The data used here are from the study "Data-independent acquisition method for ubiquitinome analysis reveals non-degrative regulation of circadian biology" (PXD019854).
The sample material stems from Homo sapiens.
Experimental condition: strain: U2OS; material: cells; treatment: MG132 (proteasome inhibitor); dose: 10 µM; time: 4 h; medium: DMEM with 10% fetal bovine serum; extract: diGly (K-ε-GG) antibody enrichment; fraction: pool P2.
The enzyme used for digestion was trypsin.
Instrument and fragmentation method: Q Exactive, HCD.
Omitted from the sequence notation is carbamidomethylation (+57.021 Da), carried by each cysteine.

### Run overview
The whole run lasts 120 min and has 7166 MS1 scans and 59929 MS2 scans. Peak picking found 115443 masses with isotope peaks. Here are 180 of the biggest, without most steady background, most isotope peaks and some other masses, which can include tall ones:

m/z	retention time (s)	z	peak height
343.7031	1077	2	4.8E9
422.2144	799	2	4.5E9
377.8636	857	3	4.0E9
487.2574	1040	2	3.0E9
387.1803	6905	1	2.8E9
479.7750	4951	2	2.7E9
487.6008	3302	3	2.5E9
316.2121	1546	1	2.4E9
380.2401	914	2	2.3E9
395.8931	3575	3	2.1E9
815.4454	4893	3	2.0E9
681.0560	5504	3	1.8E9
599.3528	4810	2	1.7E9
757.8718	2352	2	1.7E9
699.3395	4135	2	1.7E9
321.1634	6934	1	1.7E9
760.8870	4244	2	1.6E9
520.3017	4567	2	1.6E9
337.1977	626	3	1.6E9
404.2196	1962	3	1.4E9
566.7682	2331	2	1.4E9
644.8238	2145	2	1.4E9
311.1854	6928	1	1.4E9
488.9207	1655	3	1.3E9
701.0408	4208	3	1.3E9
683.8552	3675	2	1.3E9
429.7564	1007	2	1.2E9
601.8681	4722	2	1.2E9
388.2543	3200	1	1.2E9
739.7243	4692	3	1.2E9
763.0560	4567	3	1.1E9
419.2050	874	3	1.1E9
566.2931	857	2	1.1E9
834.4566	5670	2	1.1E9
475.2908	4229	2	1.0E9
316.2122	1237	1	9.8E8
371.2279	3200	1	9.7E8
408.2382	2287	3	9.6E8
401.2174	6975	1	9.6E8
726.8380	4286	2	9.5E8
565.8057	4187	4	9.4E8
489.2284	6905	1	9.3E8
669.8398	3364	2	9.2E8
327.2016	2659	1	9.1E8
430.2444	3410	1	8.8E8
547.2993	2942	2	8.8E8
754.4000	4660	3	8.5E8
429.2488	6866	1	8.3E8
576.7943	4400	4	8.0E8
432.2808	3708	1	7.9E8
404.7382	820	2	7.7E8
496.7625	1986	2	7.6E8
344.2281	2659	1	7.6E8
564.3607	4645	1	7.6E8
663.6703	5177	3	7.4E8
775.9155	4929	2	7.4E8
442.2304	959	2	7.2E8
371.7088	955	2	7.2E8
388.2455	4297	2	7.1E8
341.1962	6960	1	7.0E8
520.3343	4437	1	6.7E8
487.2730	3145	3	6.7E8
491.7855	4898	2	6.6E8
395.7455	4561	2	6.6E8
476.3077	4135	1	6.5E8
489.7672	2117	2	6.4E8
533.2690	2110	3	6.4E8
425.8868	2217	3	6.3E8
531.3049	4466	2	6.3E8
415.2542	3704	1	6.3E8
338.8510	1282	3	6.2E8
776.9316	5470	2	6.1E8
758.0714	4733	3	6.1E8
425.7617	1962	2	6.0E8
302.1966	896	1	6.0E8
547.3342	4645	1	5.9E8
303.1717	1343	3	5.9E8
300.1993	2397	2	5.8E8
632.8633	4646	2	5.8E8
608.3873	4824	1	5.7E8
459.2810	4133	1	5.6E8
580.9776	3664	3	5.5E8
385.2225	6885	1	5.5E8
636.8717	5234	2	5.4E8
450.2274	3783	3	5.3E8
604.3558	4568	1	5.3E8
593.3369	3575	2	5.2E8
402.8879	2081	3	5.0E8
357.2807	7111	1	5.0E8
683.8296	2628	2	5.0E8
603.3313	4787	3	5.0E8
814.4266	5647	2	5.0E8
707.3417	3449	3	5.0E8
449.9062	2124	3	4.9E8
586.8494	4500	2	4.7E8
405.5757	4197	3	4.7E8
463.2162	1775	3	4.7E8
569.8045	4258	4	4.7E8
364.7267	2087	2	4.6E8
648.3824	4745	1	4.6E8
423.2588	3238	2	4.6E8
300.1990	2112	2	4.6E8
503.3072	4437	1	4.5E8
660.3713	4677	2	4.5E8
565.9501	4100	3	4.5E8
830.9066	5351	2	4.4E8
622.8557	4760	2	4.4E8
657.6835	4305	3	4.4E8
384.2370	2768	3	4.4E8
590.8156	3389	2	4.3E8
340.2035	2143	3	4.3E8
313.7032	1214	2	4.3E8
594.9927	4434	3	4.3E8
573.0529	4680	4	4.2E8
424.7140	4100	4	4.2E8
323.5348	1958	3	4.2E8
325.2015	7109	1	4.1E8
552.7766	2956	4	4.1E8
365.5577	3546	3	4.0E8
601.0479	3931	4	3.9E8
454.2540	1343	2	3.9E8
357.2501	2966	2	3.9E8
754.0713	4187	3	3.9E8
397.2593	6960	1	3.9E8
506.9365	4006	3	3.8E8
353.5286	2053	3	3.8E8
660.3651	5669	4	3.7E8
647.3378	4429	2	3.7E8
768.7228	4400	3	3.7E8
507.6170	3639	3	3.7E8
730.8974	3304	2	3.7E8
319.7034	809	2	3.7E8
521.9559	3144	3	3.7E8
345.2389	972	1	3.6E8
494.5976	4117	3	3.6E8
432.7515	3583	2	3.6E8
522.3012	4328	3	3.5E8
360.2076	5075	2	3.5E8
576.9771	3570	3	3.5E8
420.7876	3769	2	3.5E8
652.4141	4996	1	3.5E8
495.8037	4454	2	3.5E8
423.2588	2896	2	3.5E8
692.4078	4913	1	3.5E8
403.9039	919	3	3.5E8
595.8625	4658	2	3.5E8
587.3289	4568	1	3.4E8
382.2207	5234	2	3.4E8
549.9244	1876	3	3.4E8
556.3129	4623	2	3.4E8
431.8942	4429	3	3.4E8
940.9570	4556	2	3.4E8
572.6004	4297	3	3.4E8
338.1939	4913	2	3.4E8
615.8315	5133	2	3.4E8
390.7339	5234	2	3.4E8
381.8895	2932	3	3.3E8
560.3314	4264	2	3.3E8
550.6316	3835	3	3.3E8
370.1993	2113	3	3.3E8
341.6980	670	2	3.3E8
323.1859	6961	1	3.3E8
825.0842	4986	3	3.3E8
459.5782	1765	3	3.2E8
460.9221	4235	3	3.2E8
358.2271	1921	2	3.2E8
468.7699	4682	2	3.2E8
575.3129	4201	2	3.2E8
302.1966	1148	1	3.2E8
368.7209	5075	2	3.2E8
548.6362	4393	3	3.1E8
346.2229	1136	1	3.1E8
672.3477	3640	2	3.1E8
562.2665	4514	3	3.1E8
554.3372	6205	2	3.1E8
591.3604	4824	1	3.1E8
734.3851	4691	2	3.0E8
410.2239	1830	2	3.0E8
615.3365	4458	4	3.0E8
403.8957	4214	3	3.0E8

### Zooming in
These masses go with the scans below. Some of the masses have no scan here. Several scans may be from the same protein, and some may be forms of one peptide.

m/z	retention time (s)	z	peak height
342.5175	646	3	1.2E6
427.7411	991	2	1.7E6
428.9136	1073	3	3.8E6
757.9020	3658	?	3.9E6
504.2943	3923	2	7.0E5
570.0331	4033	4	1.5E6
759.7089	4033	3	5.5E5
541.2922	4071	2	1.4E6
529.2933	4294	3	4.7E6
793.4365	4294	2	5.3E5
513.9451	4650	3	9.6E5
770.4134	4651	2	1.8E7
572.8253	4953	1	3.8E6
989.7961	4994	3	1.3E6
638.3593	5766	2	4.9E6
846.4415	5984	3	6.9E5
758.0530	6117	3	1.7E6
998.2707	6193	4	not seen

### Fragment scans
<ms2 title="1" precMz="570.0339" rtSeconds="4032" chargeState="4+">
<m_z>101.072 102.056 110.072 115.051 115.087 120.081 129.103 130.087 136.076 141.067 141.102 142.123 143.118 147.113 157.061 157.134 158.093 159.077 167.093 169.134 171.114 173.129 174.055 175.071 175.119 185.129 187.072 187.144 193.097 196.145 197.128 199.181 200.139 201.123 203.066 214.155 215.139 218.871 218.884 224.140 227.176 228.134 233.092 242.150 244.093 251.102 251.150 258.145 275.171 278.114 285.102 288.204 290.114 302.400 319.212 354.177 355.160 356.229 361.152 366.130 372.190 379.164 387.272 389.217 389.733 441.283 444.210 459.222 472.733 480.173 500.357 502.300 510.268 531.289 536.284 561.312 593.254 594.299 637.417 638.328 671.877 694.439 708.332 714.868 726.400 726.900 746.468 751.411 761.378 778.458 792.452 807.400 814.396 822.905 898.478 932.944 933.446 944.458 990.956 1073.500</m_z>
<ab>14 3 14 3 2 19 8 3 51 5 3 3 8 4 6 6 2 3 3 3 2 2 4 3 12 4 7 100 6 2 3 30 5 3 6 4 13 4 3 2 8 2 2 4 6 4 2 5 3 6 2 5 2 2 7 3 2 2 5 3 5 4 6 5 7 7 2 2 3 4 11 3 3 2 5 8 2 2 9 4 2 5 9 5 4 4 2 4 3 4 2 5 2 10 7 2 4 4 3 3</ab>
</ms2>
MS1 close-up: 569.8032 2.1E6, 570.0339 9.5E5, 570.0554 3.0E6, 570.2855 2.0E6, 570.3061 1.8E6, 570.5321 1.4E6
Assigned peaks: 147.113 y(1) +K | 275.171 y(2) +Q | 389.217 y(3) +N | 536.284 y(4) +F | 708.332 y(6) +GD | 807.400 y(7) +V | 944.458 y(8) +H | 472.733 y(8) 2+ | 1073.500 y(9) +E | 714.868 y(11) 2+ +K(+114.04)I | 822.905 y(13) 2+ +SE | 932.944 y(15) 2+ +GY | 227.176 b(2) +LL | 129.103 y(1)-H2O | 130.087 y(1)-NH3 | 258.145 y(2)-NH3 | 372.190 y(3)-NH3 | 814.396 y(13)-NH3 2+ | 594.299 b(10)-NH3 2+ | 199.181 a(2) | 244.093 ADG internal | 459.222 SEK(+114.04) internal | 101.072 imm(Q) | 102.056 imm(E) | 110.072 imm(H) | 120.081 imm(F) | 136.076 imm(Y) | 933.446 y(15) 2+ isotope
Candidate: LLADGYSEK(+114.04)IEHVGDFNQK, confident, 99%
Protein: Dystonin (DST, Q03001)

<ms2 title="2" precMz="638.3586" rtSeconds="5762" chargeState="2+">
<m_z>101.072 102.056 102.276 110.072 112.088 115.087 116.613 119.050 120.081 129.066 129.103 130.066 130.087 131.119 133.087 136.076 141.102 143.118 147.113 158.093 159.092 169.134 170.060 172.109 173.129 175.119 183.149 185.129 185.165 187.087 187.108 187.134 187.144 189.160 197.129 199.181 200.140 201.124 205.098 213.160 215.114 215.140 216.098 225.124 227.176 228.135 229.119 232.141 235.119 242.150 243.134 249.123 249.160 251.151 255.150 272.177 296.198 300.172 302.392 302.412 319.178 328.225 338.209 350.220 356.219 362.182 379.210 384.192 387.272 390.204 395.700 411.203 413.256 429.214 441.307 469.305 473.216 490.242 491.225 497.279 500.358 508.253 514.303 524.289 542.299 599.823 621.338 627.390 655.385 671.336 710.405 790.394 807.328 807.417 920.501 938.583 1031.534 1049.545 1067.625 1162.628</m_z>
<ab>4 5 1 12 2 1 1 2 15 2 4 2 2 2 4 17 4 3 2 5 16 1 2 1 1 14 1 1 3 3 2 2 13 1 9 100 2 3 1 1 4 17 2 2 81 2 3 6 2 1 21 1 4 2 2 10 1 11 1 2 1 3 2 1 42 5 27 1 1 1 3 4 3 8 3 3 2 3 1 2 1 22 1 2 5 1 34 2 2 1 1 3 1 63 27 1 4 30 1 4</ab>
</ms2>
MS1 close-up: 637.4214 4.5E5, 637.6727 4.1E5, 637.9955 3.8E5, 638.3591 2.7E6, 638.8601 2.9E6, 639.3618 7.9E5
Assigned peaks: 175.119 y(1) +R | 232.141 y(2) +G | 379.210 y(3) +F | 508.253 y(4) +E | 621.338 y(5) +I | 807.417 y(6) +W | 920.501 y(7) +I | 1049.545 y(8) +E | 1162.628 y(9) +L | 227.176 b(2) +LL | 356.219 b(3) +E | 469.305 b(4) +I | 655.385 b(5) +W | 158.093 y(1)-NH3 | 215.114 y(2)-NH3 | 362.182 y(3)-NH3 | 490.242 y(4)-H2O | 491.225 y(4)-NH3 | 790.394 y(6)-NH3 | 395.700 y(6)-NH3 2+ | 1031.534 y(8)-H2O | 338.209 b(3)-H2O | 199.181 a(2) | 328.225 a(3) | 441.307 a(4) | 627.390 a(5) | 205.098 FG internal | 215.140 LE-CO internal | 225.124 LE-H2O internal | 243.134 LE internal | 272.177 IW-CO internal | 300.172 IW internal | 390.204 IEF internal | 411.203 EIW-H2O internal | 413.256 IWI internal | 429.214 EIW internal | 542.299 LEIW internal | 102.056 imm(E) | 112.088 imm(R-NH3) | 120.081 imm(F) | 159.092 imm(W)
Candidate: LLEIWIEFGR, confident, 99%
Protein: Dystonin (DST, Q03001)

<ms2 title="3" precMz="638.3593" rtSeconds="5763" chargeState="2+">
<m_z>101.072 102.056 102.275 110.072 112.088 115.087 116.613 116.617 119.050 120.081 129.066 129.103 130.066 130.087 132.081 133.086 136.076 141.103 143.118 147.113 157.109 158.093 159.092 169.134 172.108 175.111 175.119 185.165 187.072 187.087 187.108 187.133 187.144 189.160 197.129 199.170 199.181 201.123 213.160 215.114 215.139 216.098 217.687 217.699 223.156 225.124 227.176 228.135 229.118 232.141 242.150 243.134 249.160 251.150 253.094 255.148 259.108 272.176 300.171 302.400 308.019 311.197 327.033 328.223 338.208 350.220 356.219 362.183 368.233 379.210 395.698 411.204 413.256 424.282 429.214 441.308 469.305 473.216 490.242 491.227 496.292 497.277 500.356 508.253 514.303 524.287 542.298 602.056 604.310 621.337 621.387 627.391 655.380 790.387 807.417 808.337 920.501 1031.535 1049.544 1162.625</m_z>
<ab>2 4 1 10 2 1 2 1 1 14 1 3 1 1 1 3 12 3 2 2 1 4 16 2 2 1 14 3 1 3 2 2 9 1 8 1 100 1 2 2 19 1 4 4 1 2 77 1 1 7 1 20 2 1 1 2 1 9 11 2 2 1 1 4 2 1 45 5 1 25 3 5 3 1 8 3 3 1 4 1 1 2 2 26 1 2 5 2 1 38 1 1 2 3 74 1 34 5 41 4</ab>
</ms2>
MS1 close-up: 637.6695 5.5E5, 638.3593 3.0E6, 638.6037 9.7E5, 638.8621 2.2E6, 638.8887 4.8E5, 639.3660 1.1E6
Same precursor as scan 2 and at about the same time. Shared peaks include that scan's y(2), y(3), y(4), y(5), y(6), y(7), y(8) and y(9).
Assigned peaks: 175.119 y(1) +R | 232.141 y(2) +G | 379.210 y(3) +F | 508.253 y(4) +E | 621.337 y(5) +I | 807.417 y(6) +W | 920.501 y(7) +I | 1049.544 y(8) +E | 1162.625 y(9) +L | 227.176 b(2) +LL | 356.219 b(3) +E | 469.305 b(4) +I | 655.380 b(5) +W | 157.109 y(1)-H2O | 158.093 y(1)-NH3 | 215.114 y(2)-NH3 | 362.183 y(3)-NH3 | 490.242 y(4)-H2O | 491.227 y(4)-NH3 | 604.310 y(5)-NH3 | 790.387 y(6)-NH3 | 395.698 y(6)-NH3 2+ | 1031.535 y(8)-H2O | 338.208 b(3)-H2O | 199.181 a(2) | 328.223 a(3) | 441.308 a(4) | 627.391 a(5) | 215.139 LE-CO internal | 225.124 LE-H2O internal | 243.134 LE internal | 272.176 IW-CO internal | 300.171 IW internal | 411.204 EIW-H2O internal | 413.256 IWI internal | 429.214 EIW internal | 542.298 LEIW internal | 102.056 imm(E) | 112.088 imm(R-NH3) | 120.081 imm(F) | 159.092 imm(W)
Candidate: LLEIWIEFGR, confident, 99%
Protein: Dystonin (DST, Q03001)

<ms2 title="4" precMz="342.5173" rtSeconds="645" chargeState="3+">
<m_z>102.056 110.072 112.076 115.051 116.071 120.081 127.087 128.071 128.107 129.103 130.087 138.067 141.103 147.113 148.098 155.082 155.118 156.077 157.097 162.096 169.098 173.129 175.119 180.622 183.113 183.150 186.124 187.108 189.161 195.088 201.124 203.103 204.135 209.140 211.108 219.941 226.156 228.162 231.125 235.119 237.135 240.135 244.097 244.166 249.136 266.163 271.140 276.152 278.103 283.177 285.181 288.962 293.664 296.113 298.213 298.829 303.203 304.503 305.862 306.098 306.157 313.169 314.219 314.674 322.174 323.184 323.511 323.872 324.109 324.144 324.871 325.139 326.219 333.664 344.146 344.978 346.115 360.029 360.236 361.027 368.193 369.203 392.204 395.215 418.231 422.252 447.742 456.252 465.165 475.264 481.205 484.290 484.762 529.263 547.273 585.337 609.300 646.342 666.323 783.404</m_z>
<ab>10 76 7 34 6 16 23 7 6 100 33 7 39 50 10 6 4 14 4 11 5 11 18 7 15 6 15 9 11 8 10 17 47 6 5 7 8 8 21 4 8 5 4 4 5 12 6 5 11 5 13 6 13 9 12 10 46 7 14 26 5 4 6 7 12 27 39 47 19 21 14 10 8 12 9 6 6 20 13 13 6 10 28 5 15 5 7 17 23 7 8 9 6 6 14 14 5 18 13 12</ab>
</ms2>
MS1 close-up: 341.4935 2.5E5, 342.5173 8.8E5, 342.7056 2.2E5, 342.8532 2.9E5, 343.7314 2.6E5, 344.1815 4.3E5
Assigned peaks: 147.113 y(1) +K | 204.135 y(2) +G | 303.203 y(3) +V | 418.231 y(4) +D | 547.273 y(5) +E | 646.342 y(6) +V | 783.404 y(7) +H | 392.204 y(7) 2+ | 129.103 y(1)-H2O | 130.087 y(1)-NH3 | 186.124 y(2)-H2O | 187.108 y(2)-NH3 | 529.263 y(5)-H2O | 344.146 VED internal | 481.205 HVED internal | 102.056 imm(E) | 110.072 imm(H)
Candidate: K(+114.04)HVEDVGK, confident, 99%
Protein: Dystonin (DST, Q03001)

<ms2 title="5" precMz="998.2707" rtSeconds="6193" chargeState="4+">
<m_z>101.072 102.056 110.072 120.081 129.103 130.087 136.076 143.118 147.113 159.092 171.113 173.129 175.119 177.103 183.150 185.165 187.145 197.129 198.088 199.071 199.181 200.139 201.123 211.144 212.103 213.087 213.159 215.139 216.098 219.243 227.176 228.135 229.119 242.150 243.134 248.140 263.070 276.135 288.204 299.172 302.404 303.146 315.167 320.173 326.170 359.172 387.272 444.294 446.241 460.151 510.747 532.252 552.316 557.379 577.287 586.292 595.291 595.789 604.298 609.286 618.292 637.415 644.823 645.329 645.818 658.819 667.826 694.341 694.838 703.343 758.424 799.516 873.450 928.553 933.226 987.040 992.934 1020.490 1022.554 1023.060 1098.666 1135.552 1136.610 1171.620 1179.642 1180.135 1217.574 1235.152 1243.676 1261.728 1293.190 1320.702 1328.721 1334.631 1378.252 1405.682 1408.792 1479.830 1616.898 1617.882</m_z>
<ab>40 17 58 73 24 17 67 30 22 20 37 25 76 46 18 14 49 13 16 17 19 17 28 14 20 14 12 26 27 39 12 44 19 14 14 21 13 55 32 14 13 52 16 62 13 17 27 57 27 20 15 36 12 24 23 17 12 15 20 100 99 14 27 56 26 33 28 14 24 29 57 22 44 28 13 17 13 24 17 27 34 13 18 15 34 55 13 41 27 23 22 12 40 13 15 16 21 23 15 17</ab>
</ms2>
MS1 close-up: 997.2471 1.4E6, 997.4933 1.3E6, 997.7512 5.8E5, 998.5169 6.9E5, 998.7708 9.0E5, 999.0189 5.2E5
Assigned peaks: 175.119 y(1) +R | 288.204 y(2) +I | 387.272 y(3) +V | 444.294 y(4) +G | 557.379 y(5) +I | 799.516 y(6) +K(+114.04) | 928.553 y(7) +E | 1098.666 y(9) +VA | 1261.728 y(10) +Y | 1408.792 y(11) +F | 1479.830 y(12) +A | 1616.898 y(13) +H | 987.040 y(16) 2+ +NLE | 1022.554 y(17) 2+ +A | 1179.642 y(20) 2+ +SNL | 1243.676 y(21) 2+ +Q | 1293.190 y(22) 2+ +V | 1328.721 y(23) 2+ +A | 1378.252 y(24) 2+ +V | 320.173 b(2) +YR | 532.252 b(4) +PD | 758.424 b(6) +LI | 873.450 b(7) +D | 1020.490 b(8) +M(+15.99) | 510.747 b(8) 2+ | 618.292 b(10) 2+ +NT | 1334.631 b(11) +V | 667.826 b(11) 2+ | 1405.682 b(12) +A | 703.343 b(12) 2+ | 1235.152 y(21)-NH3 2+ | 303.146 b(2)-NH3 | 1217.574 b(10)-H2O | 609.286 b(10)-H2O 2+ | 658.819 b(11)-H2O 2+ | 694.341 b(12)-H2O 2+ | 694.838 b(12)-NH3 2+ | 143.118 VA-CO internal | 171.113 VA internal | 173.129 TV-CO internal | 185.165 VI-CO internal | 198.088 NT-H2O internal | 199.181 LI-CO internal | 200.139 VQ-CO internal | 201.123 TV internal | 213.087 PD internal | 213.159 VI internal | 215.139 LE-CO internal | 216.098 NT internal | 227.176 LI internal | 228.135 VQ internal | 229.119 DL internal | 243.134 LE internal | 263.070 DM(+15.99) internal | 299.172 AVQ internal | 315.167 NTV internal | 326.170 PDL internal | 101.072 imm(Q) | 102.056 imm(E) | 110.072 imm(H) | 120.081 imm(F) | 136.076 imm(Y) | 1023.060 y(17) 2+ isotope | 1180.135 y(20) 2+ isotope
Candidate: YRPDLIDM(+15.99)NTVAVQSNLANLEHAFYVAEK(+114.04)IGVIR, confident, 99%
Protein: Dystonin (DST, Q03001)

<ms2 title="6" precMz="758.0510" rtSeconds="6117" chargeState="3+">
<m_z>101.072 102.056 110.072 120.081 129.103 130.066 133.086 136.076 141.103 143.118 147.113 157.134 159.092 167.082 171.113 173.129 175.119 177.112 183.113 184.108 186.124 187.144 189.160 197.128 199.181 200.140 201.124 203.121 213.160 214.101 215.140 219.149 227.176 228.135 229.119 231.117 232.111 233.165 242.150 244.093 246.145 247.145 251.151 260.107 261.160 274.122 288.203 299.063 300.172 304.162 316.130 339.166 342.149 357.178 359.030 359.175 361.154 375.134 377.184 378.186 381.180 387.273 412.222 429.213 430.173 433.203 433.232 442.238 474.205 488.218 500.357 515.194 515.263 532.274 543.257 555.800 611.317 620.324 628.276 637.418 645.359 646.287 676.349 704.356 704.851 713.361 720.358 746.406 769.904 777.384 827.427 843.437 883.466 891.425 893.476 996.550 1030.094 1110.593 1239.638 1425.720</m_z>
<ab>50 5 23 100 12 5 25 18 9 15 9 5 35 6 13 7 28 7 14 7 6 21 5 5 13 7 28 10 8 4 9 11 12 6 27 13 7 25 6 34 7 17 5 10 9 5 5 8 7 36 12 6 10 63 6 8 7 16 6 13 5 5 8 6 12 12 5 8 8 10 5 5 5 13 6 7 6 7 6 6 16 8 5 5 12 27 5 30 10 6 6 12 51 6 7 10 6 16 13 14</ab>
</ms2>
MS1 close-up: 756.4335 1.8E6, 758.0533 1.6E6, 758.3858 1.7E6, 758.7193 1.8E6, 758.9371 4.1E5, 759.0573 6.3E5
Assigned peaks: 175.119 y(1) +R | 304.162 y(2) +E | 433.203 y(3) +E | 532.274 y(4) +V | 645.359 y(5) +L | 746.406 y(6) +T | 883.466 y(7) +H | 442.238 y(7) 2+ | 996.550 y(8) +I | 1110.593 y(9) +N | 555.800 y(9) 2+ | 1239.638 y(10) +E | 620.324 y(10) 2+ | 1425.720 y(11) +W | 713.361 y(11) 2+ | 769.904 y(12) 2+ +I | 843.437 y(13) 2+ +F | 720.358 y(17) 3+ | 229.119 b(2) +LD | 357.178 b(3) +Q | 488.218 b(4) +M | 433.232 y(7)-H2O 2+ | 611.317 y(10)-H2O 2+ | 704.356 y(11)-H2O 2+ | 704.851 y(11)-NH3 2+ | 339.166 b(3)-H2O | 201.124 a(2) | 187.144 TL-CO internal | 197.128 TL-H2O internal | 200.140 NI-CO internal | 203.121 MV-CO internal | 213.160 LV internal | 215.140 TL internal | 219.149 VF-CO internal | 228.135 NI internal | 231.117 MV internal | 232.111 QM-CO internal | 233.165 FI-CO internal | 244.093 DQ internal | 247.145 VF internal | 251.151 IH internal | 260.107 QM internal | 261.160 FI internal | 300.172 IW internal | 316.130 WE internal | 359.175 QMV internal | 375.134 DQM internal | 378.186 MVF internal | 429.213 IWE internal | 430.173 WEN internal | 474.205 DQMV internal | 543.257 IWEN internal | 101.072 imm(Q) | 102.056 imm(E) | 110.072 imm(H) | 120.081 imm(F) | 159.092 imm(W)
Candidate: LDQMVFIWENIHTLVEER, confident, 99%
Protein: Dystonin (DST, Q03001)

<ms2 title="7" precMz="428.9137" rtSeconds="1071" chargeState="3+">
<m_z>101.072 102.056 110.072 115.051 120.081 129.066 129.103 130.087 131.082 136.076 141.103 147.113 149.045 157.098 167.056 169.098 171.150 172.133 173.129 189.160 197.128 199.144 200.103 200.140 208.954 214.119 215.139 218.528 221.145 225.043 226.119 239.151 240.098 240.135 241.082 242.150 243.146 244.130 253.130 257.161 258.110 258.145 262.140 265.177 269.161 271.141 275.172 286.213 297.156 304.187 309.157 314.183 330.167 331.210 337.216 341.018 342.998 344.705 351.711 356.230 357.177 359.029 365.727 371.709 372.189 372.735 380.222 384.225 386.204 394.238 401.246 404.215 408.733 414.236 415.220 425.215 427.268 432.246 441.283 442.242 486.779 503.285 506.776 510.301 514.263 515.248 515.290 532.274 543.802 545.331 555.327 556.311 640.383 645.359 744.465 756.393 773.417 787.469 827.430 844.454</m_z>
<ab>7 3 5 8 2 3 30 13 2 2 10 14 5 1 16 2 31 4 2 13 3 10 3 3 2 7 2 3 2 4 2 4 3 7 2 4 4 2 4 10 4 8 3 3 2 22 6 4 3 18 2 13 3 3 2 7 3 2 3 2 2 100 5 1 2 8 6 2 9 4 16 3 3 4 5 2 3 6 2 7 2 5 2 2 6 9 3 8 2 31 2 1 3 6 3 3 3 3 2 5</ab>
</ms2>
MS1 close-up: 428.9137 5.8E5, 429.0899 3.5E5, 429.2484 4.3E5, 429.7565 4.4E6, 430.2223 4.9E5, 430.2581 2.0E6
Assigned peaks: 147.113 y(1) +K | 275.172 y(2) +Q | 404.215 y(3) +E | 532.274 y(4) +Q | 645.359 y(5) +I | 773.417 y(6) +Q | 844.454 y(7) +A | 543.802 y(8) 2+ +K(+114.04) | 199.144 b(2) +VV | 441.283 b(3) +K(+114.04) | 221.145 b(3) 2+ | 640.383 b(5) +AQ | 129.103 y(1)-H2O | 130.087 y(1)-NH3 | 257.161 y(2)-H2O | 258.145 y(2)-NH3 | 386.204 y(3)-H2O | 514.263 y(4)-H2O | 515.248 y(4)-NH3 | 756.393 y(6)-NH3 | 827.430 y(7)-NH3 | 171.150 a(2) | 442.242 K(+114.04)AQ internal | 555.327 K(+114.04)AQI internal | 101.072 imm(Q) | 102.056 imm(E)
Candidate: VVK(+114.04)AQIQEQK, confident, 99%
Protein: Dystonin (DST, Q03001) (or a close relative)

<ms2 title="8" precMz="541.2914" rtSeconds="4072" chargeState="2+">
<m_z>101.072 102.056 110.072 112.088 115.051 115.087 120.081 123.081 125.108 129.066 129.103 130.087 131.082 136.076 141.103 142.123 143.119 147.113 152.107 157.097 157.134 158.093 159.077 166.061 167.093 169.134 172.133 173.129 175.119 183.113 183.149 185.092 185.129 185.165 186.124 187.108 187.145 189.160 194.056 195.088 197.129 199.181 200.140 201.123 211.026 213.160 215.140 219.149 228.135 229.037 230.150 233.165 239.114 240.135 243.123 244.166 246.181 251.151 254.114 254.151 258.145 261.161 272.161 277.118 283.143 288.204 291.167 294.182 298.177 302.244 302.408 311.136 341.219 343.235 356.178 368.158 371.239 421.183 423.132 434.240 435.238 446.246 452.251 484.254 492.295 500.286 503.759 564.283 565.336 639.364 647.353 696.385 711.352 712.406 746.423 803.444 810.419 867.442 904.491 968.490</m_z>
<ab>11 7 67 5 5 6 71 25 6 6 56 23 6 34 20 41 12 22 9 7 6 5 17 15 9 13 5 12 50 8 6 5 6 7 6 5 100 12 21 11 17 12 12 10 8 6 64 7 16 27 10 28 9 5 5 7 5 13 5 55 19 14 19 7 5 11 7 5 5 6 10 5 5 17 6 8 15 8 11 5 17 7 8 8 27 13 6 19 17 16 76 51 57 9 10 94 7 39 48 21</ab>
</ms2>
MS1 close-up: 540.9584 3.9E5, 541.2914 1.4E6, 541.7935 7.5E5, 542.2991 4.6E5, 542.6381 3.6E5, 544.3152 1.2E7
Assigned peaks: 175.119 y(1) +R | 435.238 y(3) +LM(+15.99) | 564.283 y(4) +E | 711.352 y(5) +F | 356.178 y(5) 2+ | 810.419 y(6) +V | 867.442 y(7) +G | 968.490 y(8) +T | 215.140 b(2) +IT | 272.161 b(3) +G | 158.093 y(1)-NH3 | 371.239 y(3)-CH4SO | 647.353 y(5)-CH4SO | 746.423 y(6)-CH4SO | 803.444 y(7)-CH4SO | 904.491 y(8)-CH4SO | 197.129 b(2)-H2O | 254.151 b(3)-H2O | 500.286 b(5)-H2O | 187.145 a(2) | 244.166 a(3) | 240.135 TGV-H2O internal | 258.145 TGV internal | 102.056 imm(E) | 112.088 imm(R-NH3) | 120.081 imm(F)
Candidate: ITGVFELM(+15.99)R, confident, 99%
Protein: Dystonin (DST, Q03001)

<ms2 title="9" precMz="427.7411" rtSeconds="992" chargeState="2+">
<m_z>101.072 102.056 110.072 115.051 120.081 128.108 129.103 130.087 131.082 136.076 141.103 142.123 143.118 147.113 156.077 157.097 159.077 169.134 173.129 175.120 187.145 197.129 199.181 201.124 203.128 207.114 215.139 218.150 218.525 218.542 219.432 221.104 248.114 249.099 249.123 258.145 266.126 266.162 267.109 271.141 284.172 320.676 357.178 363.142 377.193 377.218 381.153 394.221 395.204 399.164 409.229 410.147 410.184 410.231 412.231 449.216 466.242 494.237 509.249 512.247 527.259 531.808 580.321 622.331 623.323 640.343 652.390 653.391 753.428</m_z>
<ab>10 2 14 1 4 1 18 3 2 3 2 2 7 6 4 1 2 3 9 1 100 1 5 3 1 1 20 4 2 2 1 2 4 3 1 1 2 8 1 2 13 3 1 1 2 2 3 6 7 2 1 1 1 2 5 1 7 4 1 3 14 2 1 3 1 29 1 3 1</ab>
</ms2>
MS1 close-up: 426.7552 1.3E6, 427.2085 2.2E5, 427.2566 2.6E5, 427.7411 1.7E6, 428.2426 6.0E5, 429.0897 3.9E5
Assigned peaks: 147.113 y(1) +K | 284.172 y(2) +H | 412.231 y(3) +Q | 527.259 y(4) +D | 640.343 y(5) +I | 320.676 y(5) 2+ | 753.428 y(6) +L | 377.218 y(6) 2+ | 215.139 b(2) +TL | 129.103 y(1)-H2O | 130.087 y(1)-NH3 | 266.162 y(2)-H2O | 394.221 y(3)-H2O | 395.204 y(3)-NH3 | 509.249 y(4)-H2O | 622.331 y(5)-H2O | 623.323 y(5)-NH3 | 197.129 b(2)-H2O | 187.145 a(2) | 266.126 QH internal | 357.178 IDQ internal | 381.153 DQH internal | 494.237 IDQH internal | 101.072 imm(Q) | 110.072 imm(H)
Candidate: TLIDQHK, fairly confident, 95%
Protein: Dystonin (DST, Q03001)

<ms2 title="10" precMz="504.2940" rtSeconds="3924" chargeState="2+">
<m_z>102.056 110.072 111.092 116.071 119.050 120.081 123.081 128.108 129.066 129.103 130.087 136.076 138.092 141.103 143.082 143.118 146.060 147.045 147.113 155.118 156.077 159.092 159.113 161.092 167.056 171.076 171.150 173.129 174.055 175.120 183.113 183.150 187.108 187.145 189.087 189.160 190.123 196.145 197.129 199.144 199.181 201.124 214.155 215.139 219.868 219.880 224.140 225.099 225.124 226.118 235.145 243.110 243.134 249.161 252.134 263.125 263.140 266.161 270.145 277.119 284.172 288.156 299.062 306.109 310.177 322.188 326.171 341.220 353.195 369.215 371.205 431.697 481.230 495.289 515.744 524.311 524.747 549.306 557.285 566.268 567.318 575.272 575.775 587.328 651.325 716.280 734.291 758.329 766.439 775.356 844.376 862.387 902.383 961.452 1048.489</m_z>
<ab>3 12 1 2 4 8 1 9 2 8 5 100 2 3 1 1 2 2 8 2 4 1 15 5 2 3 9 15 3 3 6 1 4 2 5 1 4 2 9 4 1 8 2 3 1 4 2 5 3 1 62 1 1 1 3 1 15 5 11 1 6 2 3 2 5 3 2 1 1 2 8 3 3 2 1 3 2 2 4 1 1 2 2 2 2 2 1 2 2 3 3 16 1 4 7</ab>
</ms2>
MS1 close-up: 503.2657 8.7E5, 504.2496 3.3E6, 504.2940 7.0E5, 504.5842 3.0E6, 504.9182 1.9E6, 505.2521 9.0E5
Assigned peaks: 147.113 y(1) +K | 310.177 y(2) +Y | 524.311 y(4) +TI | 766.439 y(6) +EI | 129.103 y(1)-H2O | 130.087 y(1)-NH3 | 224.140 b(2)-H2O | 225.124 b(2)-NH3 | 567.318 b(5)-H2O | 214.155 a(2) | 495.289 parent-H2O 2+ | 102.056 imm(E) | 136.076 imm(Y)
Candidate: QIEITIYK, fairly confident, 95%
Protein: Dystonin (DST, Q03001)

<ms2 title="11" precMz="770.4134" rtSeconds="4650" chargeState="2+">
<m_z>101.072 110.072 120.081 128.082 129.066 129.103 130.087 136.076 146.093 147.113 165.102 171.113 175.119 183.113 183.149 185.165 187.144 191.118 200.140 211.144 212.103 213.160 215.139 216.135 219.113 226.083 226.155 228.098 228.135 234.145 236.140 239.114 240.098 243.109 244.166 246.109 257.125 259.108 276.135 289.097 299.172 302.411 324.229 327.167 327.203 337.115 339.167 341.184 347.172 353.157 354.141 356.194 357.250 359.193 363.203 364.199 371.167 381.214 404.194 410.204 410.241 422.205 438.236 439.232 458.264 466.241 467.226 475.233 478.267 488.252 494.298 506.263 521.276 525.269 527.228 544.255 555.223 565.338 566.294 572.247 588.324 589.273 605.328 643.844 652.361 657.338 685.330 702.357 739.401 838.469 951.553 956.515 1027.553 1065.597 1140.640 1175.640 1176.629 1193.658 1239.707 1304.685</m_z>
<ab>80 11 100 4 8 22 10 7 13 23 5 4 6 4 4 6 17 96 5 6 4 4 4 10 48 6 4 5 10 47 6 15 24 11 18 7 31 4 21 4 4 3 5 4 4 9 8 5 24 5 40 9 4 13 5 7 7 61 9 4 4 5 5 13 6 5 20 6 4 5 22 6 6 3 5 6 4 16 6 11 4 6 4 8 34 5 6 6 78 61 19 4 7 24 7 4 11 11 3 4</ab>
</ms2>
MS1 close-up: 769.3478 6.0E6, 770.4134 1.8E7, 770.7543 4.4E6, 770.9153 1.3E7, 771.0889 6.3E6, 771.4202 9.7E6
Assigned peaks: 147.113 y(1) +K | 234.145 y(2) +S | 381.214 y(3) +F | 494.298 y(4) +L | 565.338 y(5) +A | 739.401 y(7) +SS | 838.469 y(8) +V | 951.553 y(9) +L | 1065.597 y(10) +N | 1193.658 y(11) +Q | 219.113 b(2) +AF | 347.172 b(3) +Q | 475.233 b(4) +Q | 589.273 b(5) +N | 702.357 b(6) +L | 129.103 y(1)-H2O | 130.087 y(1)-NH3 | 216.135 y(2)-H2O | 363.203 y(3)-H2O | 1175.640 y(11)-H2O | 1176.629 y(11)-NH3 | 588.324 y(11)-H2O 2+ | 1304.685 y(12)-NH3 | 572.247 b(5)-NH3 | 685.330 b(6)-NH3 | 191.118 a(2) | 185.165 LV-CO internal | 200.140 NL-CO internal | 213.160 LV internal | 228.098 SSA-H2O internal | 228.135 NL internal | 243.109 QN internal | 246.109 SSA internal | 257.125 QQ internal | 276.135 FQ internal | 327.203 NLV internal | 356.194 QNL internal | 359.193 SSAL internal | 371.167 QQN internal | 404.194 FQQ internal | 101.072 imm(Q) | 120.081 imm(F)
Candidate: AFQQNLVSSALFSK, confident, 99%
Protein: Dystonin (DST, Q03001)

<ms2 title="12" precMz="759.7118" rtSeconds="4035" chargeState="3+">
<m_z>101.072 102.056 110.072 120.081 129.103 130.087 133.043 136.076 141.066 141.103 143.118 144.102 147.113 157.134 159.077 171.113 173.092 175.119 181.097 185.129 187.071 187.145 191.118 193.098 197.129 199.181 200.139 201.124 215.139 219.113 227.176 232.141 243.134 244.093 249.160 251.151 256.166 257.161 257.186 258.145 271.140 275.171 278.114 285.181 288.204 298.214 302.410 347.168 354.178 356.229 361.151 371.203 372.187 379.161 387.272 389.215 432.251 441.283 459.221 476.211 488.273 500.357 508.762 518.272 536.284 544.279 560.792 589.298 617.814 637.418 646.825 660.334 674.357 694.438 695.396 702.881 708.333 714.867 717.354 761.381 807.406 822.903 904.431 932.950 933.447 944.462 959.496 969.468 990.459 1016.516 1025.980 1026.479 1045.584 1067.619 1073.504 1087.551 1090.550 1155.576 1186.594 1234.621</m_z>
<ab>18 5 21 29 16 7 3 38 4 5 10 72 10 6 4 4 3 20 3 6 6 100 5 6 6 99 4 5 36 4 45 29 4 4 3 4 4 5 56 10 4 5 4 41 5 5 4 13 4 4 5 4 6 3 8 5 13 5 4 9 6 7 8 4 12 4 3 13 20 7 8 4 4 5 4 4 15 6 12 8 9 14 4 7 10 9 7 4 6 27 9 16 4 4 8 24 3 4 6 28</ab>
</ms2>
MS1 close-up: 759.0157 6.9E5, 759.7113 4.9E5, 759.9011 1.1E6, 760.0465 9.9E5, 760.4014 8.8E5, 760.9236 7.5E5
The same neutral mass as scan 1, in a different charge state and at about the same time. Recurring here: that scan's y(4), y(6), y(7), y(8), y(9), y(11) 2+, y(13) 2+ and y(15) 2+.
Assigned peaks: 147.113 y(1) +K | 275.171 y(2) +Q | 389.215 y(3) +N | 536.284 y(4) +F | 708.333 y(6) +GD | 807.406 y(7) +V | 944.462 y(8) +H | 1073.504 y(9) +E | 1186.594 y(10) +I | 714.867 y(11) 2+ +K(+114.04) | 822.903 y(13) 2+ +SE | 904.431 y(14) 2+ +Y | 932.950 y(15) 2+ +G | 990.459 y(16) 2+ +D | 1025.980 y(17) 2+ +A | 227.176 b(2) +LL | 298.214 b(3) +A | 129.103 y(1)-H2O | 130.087 y(1)-NH3 | 257.161 y(2)-H2O | 258.145 y(2)-NH3 | 371.203 y(3)-H2O | 372.187 y(3)-NH3 | 518.272 y(4)-H2O | 199.181 a(2) | 244.093 ADG internal | 459.221 SEK(+114.04) internal | 101.072 imm(Q) | 102.056 imm(E) | 110.072 imm(H) | 120.081 imm(F) | 136.076 imm(Y) | 933.447 y(15) 2+ isotope | 1026.479 y(17) 2+ isotope
Candidate: LLADGYSEK(+114.04)IEHVGDFNQK, confident, 99%
Protein: Dystonin (DST, Q03001)

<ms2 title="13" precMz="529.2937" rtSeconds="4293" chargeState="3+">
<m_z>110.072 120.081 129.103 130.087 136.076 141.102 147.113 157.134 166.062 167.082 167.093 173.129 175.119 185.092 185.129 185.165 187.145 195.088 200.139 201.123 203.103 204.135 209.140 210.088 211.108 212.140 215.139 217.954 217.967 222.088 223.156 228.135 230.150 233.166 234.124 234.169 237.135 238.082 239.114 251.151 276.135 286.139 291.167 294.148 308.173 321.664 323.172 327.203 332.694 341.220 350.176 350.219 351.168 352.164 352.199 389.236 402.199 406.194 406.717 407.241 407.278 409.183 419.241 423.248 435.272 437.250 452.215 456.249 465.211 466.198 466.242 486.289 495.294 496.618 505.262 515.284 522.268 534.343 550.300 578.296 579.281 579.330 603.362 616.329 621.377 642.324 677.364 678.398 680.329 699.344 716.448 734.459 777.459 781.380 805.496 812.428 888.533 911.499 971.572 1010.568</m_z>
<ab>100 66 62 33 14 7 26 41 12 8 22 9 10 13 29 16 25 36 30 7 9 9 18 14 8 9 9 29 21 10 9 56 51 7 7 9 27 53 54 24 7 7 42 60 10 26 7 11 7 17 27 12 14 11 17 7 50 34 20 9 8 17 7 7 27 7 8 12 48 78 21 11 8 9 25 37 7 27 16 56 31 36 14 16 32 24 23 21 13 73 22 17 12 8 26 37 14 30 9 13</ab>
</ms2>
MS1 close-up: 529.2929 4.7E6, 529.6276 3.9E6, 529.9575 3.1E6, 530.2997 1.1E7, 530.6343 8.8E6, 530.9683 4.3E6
Assigned peaks: 147.113 y(1) +K | 294.148 y(2) +M(+15.99) | 466.198 y(4) +GD | 579.281 y(5) +L | 680.329 y(6) +T | 781.380 y(7) +T | 185.129 b(2) +AI | 435.272 b(4) +IH | 534.343 b(5) +V | 621.377 b(6) +S | 734.459 b(7) +L | 805.496 b(8) +A | 129.103 y(1)-H2O | 130.087 y(1)-NH3 | 230.150 y(2)-CH4SO | 402.199 y(4)-CH4SO | 515.284 y(5)-CH4SO | 616.329 y(6)-CH4SO | 603.362 b(6)-H2O | 716.448 b(7)-H2O | 888.533 b(9)-H2O | 495.294 b(10)-H2O 2+ | 157.134 a(2) | 407.278 a(4) | 286.139 LGD internal | 350.219 IHV internal | 437.250 IHVS internal | 110.072 imm(H)
Candidate: AIIHVSLATTLGDM(+15.99)K, confident, 99%
Protein: Tonsoku-like protein (TONSL, Q96HA7)

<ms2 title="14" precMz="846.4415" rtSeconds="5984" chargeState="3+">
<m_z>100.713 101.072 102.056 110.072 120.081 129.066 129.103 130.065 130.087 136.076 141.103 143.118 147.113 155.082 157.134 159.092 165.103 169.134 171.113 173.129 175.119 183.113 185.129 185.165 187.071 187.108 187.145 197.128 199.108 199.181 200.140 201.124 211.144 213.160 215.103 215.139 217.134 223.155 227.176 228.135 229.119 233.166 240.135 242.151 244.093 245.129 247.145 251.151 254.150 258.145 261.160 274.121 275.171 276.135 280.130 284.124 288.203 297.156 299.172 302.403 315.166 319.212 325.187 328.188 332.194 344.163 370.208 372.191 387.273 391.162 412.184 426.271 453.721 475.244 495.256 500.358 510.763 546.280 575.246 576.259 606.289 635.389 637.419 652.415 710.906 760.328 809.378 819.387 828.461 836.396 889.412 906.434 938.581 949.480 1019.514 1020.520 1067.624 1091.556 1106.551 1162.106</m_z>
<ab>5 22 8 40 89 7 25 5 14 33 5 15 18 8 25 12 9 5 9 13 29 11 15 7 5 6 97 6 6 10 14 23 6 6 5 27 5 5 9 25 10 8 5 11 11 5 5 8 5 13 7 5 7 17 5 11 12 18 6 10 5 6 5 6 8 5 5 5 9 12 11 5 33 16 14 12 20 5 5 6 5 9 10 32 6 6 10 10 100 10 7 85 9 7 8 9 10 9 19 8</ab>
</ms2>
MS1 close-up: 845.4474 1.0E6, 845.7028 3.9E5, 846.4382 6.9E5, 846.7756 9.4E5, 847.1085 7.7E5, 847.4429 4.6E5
Assigned peaks: 147.113 y(1) +K | 275.171 y(2) +Q | 332.194 y(3) +G | 495.256 y(4) +Y | 809.378 y(7) +GEQ | 906.434 y(8) +P | 453.721 y(8) 2+ | 1019.514 y(9) +L | 1106.551 y(10) +S | 276.135 b(2) +FQ | 391.162 b(3) +D | 836.396 b(7) | 949.480 b(8) +I | 1020.520 b(9) +A | 1091.556 b(10) +A | 129.103 y(1)-H2O | 130.087 y(1)-NH3 | 258.145 y(2)-NH3 | 315.166 y(3)-NH3 | 606.289 y(5)-NH3 | 889.412 y(8)-NH3 | 242.151 GIA internal | 284.124 PGE internal | 299.172 AIN internal | 370.208 AAIN internal | 412.184 PGEQ internal | 575.246 PGEQY internal | 101.072 imm(Q) | 102.056 imm(E) | 120.081 imm(F) | 136.076 imm(Y)
Candidate: FQDQFLGIAAINISLPGEQYGQK, confident, 99%
Protein: Dystonin (DST, Q03001)

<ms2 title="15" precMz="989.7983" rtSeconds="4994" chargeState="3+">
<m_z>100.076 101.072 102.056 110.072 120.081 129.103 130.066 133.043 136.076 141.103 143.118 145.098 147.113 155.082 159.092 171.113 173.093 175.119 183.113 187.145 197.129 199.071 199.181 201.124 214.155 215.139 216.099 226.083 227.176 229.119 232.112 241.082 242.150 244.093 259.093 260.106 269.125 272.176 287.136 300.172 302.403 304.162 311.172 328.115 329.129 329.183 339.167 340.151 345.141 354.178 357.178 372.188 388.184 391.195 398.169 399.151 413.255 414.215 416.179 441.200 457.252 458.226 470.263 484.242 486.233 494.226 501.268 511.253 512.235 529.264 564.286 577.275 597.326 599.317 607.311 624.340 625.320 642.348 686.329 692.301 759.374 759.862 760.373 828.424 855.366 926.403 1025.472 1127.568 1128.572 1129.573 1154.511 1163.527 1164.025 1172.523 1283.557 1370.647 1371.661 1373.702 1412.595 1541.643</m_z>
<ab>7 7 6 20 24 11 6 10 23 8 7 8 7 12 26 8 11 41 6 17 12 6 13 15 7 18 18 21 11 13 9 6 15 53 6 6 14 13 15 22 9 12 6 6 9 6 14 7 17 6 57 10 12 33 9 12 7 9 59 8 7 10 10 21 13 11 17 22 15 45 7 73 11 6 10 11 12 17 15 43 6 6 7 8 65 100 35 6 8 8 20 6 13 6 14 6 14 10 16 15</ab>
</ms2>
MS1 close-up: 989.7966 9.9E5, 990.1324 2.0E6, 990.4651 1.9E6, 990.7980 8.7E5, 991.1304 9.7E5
Assigned peaks: 175.119 y(1) +R | 304.162 y(2) +E | 391.195 y(3) +S | 577.275 y(4) +W | 692.301 y(5) +D | 855.366 y(6) +Y | 926.403 y(7) +A | 1025.472 y(8) +V | 1154.511 y(9) +E | 1283.557 y(10) +E | 1412.595 y(11) +E | 1541.643 y(12) +E | 1163.527 y(17) 2+ | 173.093 b(2) +AT | 287.136 b(3) +N | 416.179 b(4) +E | 529.264 b(5) +L | 642.348 b(6) +I | 828.424 b(7) +W | 155.082 b(2)-H2O | 269.125 b(3)-H2O | 398.169 b(4)-H2O | 399.151 b(4)-NH3 | 511.253 b(5)-H2O | 512.235 b(5)-NH3 | 624.340 b(6)-H2O | 625.320 b(6)-NH3 | 145.098 a(2) | 388.184 a(4) | 501.268 a(5) | 143.118 VA-CO internal | 171.113 VA internal | 199.181 LI-CO internal | 201.124 EV-CO internal | 216.099 TN internal | 226.083 NE-H2O internal | 227.176 LI internal | 229.119 EV internal | 241.082 EE-H2O internal | 244.093 NE internal | 259.093 EE internal | 272.176 IW-CO internal | 300.172 IW internal | 339.167 NEL-H2O internal | 345.141 TNE internal | 354.178 EK(+114.04)-H2O internal | 357.178 NEL internal | 372.188 EK(+114.04) internal | 413.255 LIW internal | 414.215 WLN internal | 458.226 TNEL internal | 470.263 NELI internal | 486.233 NEK(+114.04) internal | 599.317 LNEK(+114.04) internal | 102.056 imm(E) | 136.076 imm(Y) | 159.092 imm(W) | 1164.025 y(17) 2+ isotope
Candidate: ATNELIWLNEK(+114.04)EEEEVAYDWSER, confident, 99%
Protein: Dystonin (DST, Q03001)

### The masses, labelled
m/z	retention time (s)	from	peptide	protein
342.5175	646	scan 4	K(+114.04)HVEDVGK	DST
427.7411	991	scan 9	TLIDQHK	DST
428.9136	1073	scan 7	VVK(+114.04)AQIQEQK	DST (or a close relative)
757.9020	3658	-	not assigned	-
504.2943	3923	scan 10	QIEITIYK	DST
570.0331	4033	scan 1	LLADGYSEK(+114.04)IEHVGDFNQK	DST
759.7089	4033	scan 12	LLADGYSEK(+114.04)IEHVGDFNQK	DST
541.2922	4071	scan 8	ITGVFELM(+15.99)R	DST
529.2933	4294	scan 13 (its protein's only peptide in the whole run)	AIIHVSLATTLGDM(+15.99)K	TONSL (rests on one peptide)
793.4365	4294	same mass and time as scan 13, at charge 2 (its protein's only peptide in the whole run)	AIIHVSLATTLGDM(+15.99)K	TONSL (rests on one peptide)
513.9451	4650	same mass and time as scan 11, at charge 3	AFQQNLVSSALFSK	DST
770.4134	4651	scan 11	AFQQNLVSSALFSK	DST
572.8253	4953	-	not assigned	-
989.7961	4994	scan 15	ATNELIWLNEK(+114.04)EEEEVAYDWSER	DST
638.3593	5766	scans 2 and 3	LLEIWIEFGR	DST
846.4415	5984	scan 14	FQDQFLGIAAINISLPGEQYGQK	DST
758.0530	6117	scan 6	LDQMVFIWENIHTLVEER	DST
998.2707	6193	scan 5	YRPDLIDM(+15.99)NTVAVQSNLANLEHAFYVAEK(+114.04)IGVIR	DST

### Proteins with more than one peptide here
- Scans 1, 2, 3, 4, 5, 6, 7, 8, 9, 10, 11, 12, 14 and 15: 12 peptides of Dystonin (DST, Q03001). These scans cover residues 193-226, 337-346, 708-730, 900-907, 1685-1698, 2275-2297, 3067-3074, 3247-3255, 3285-3303, 5427-5436, 6132-6149 and 6960-6966 of its 7570 residues. 1 of the peptides could also come from a close relative.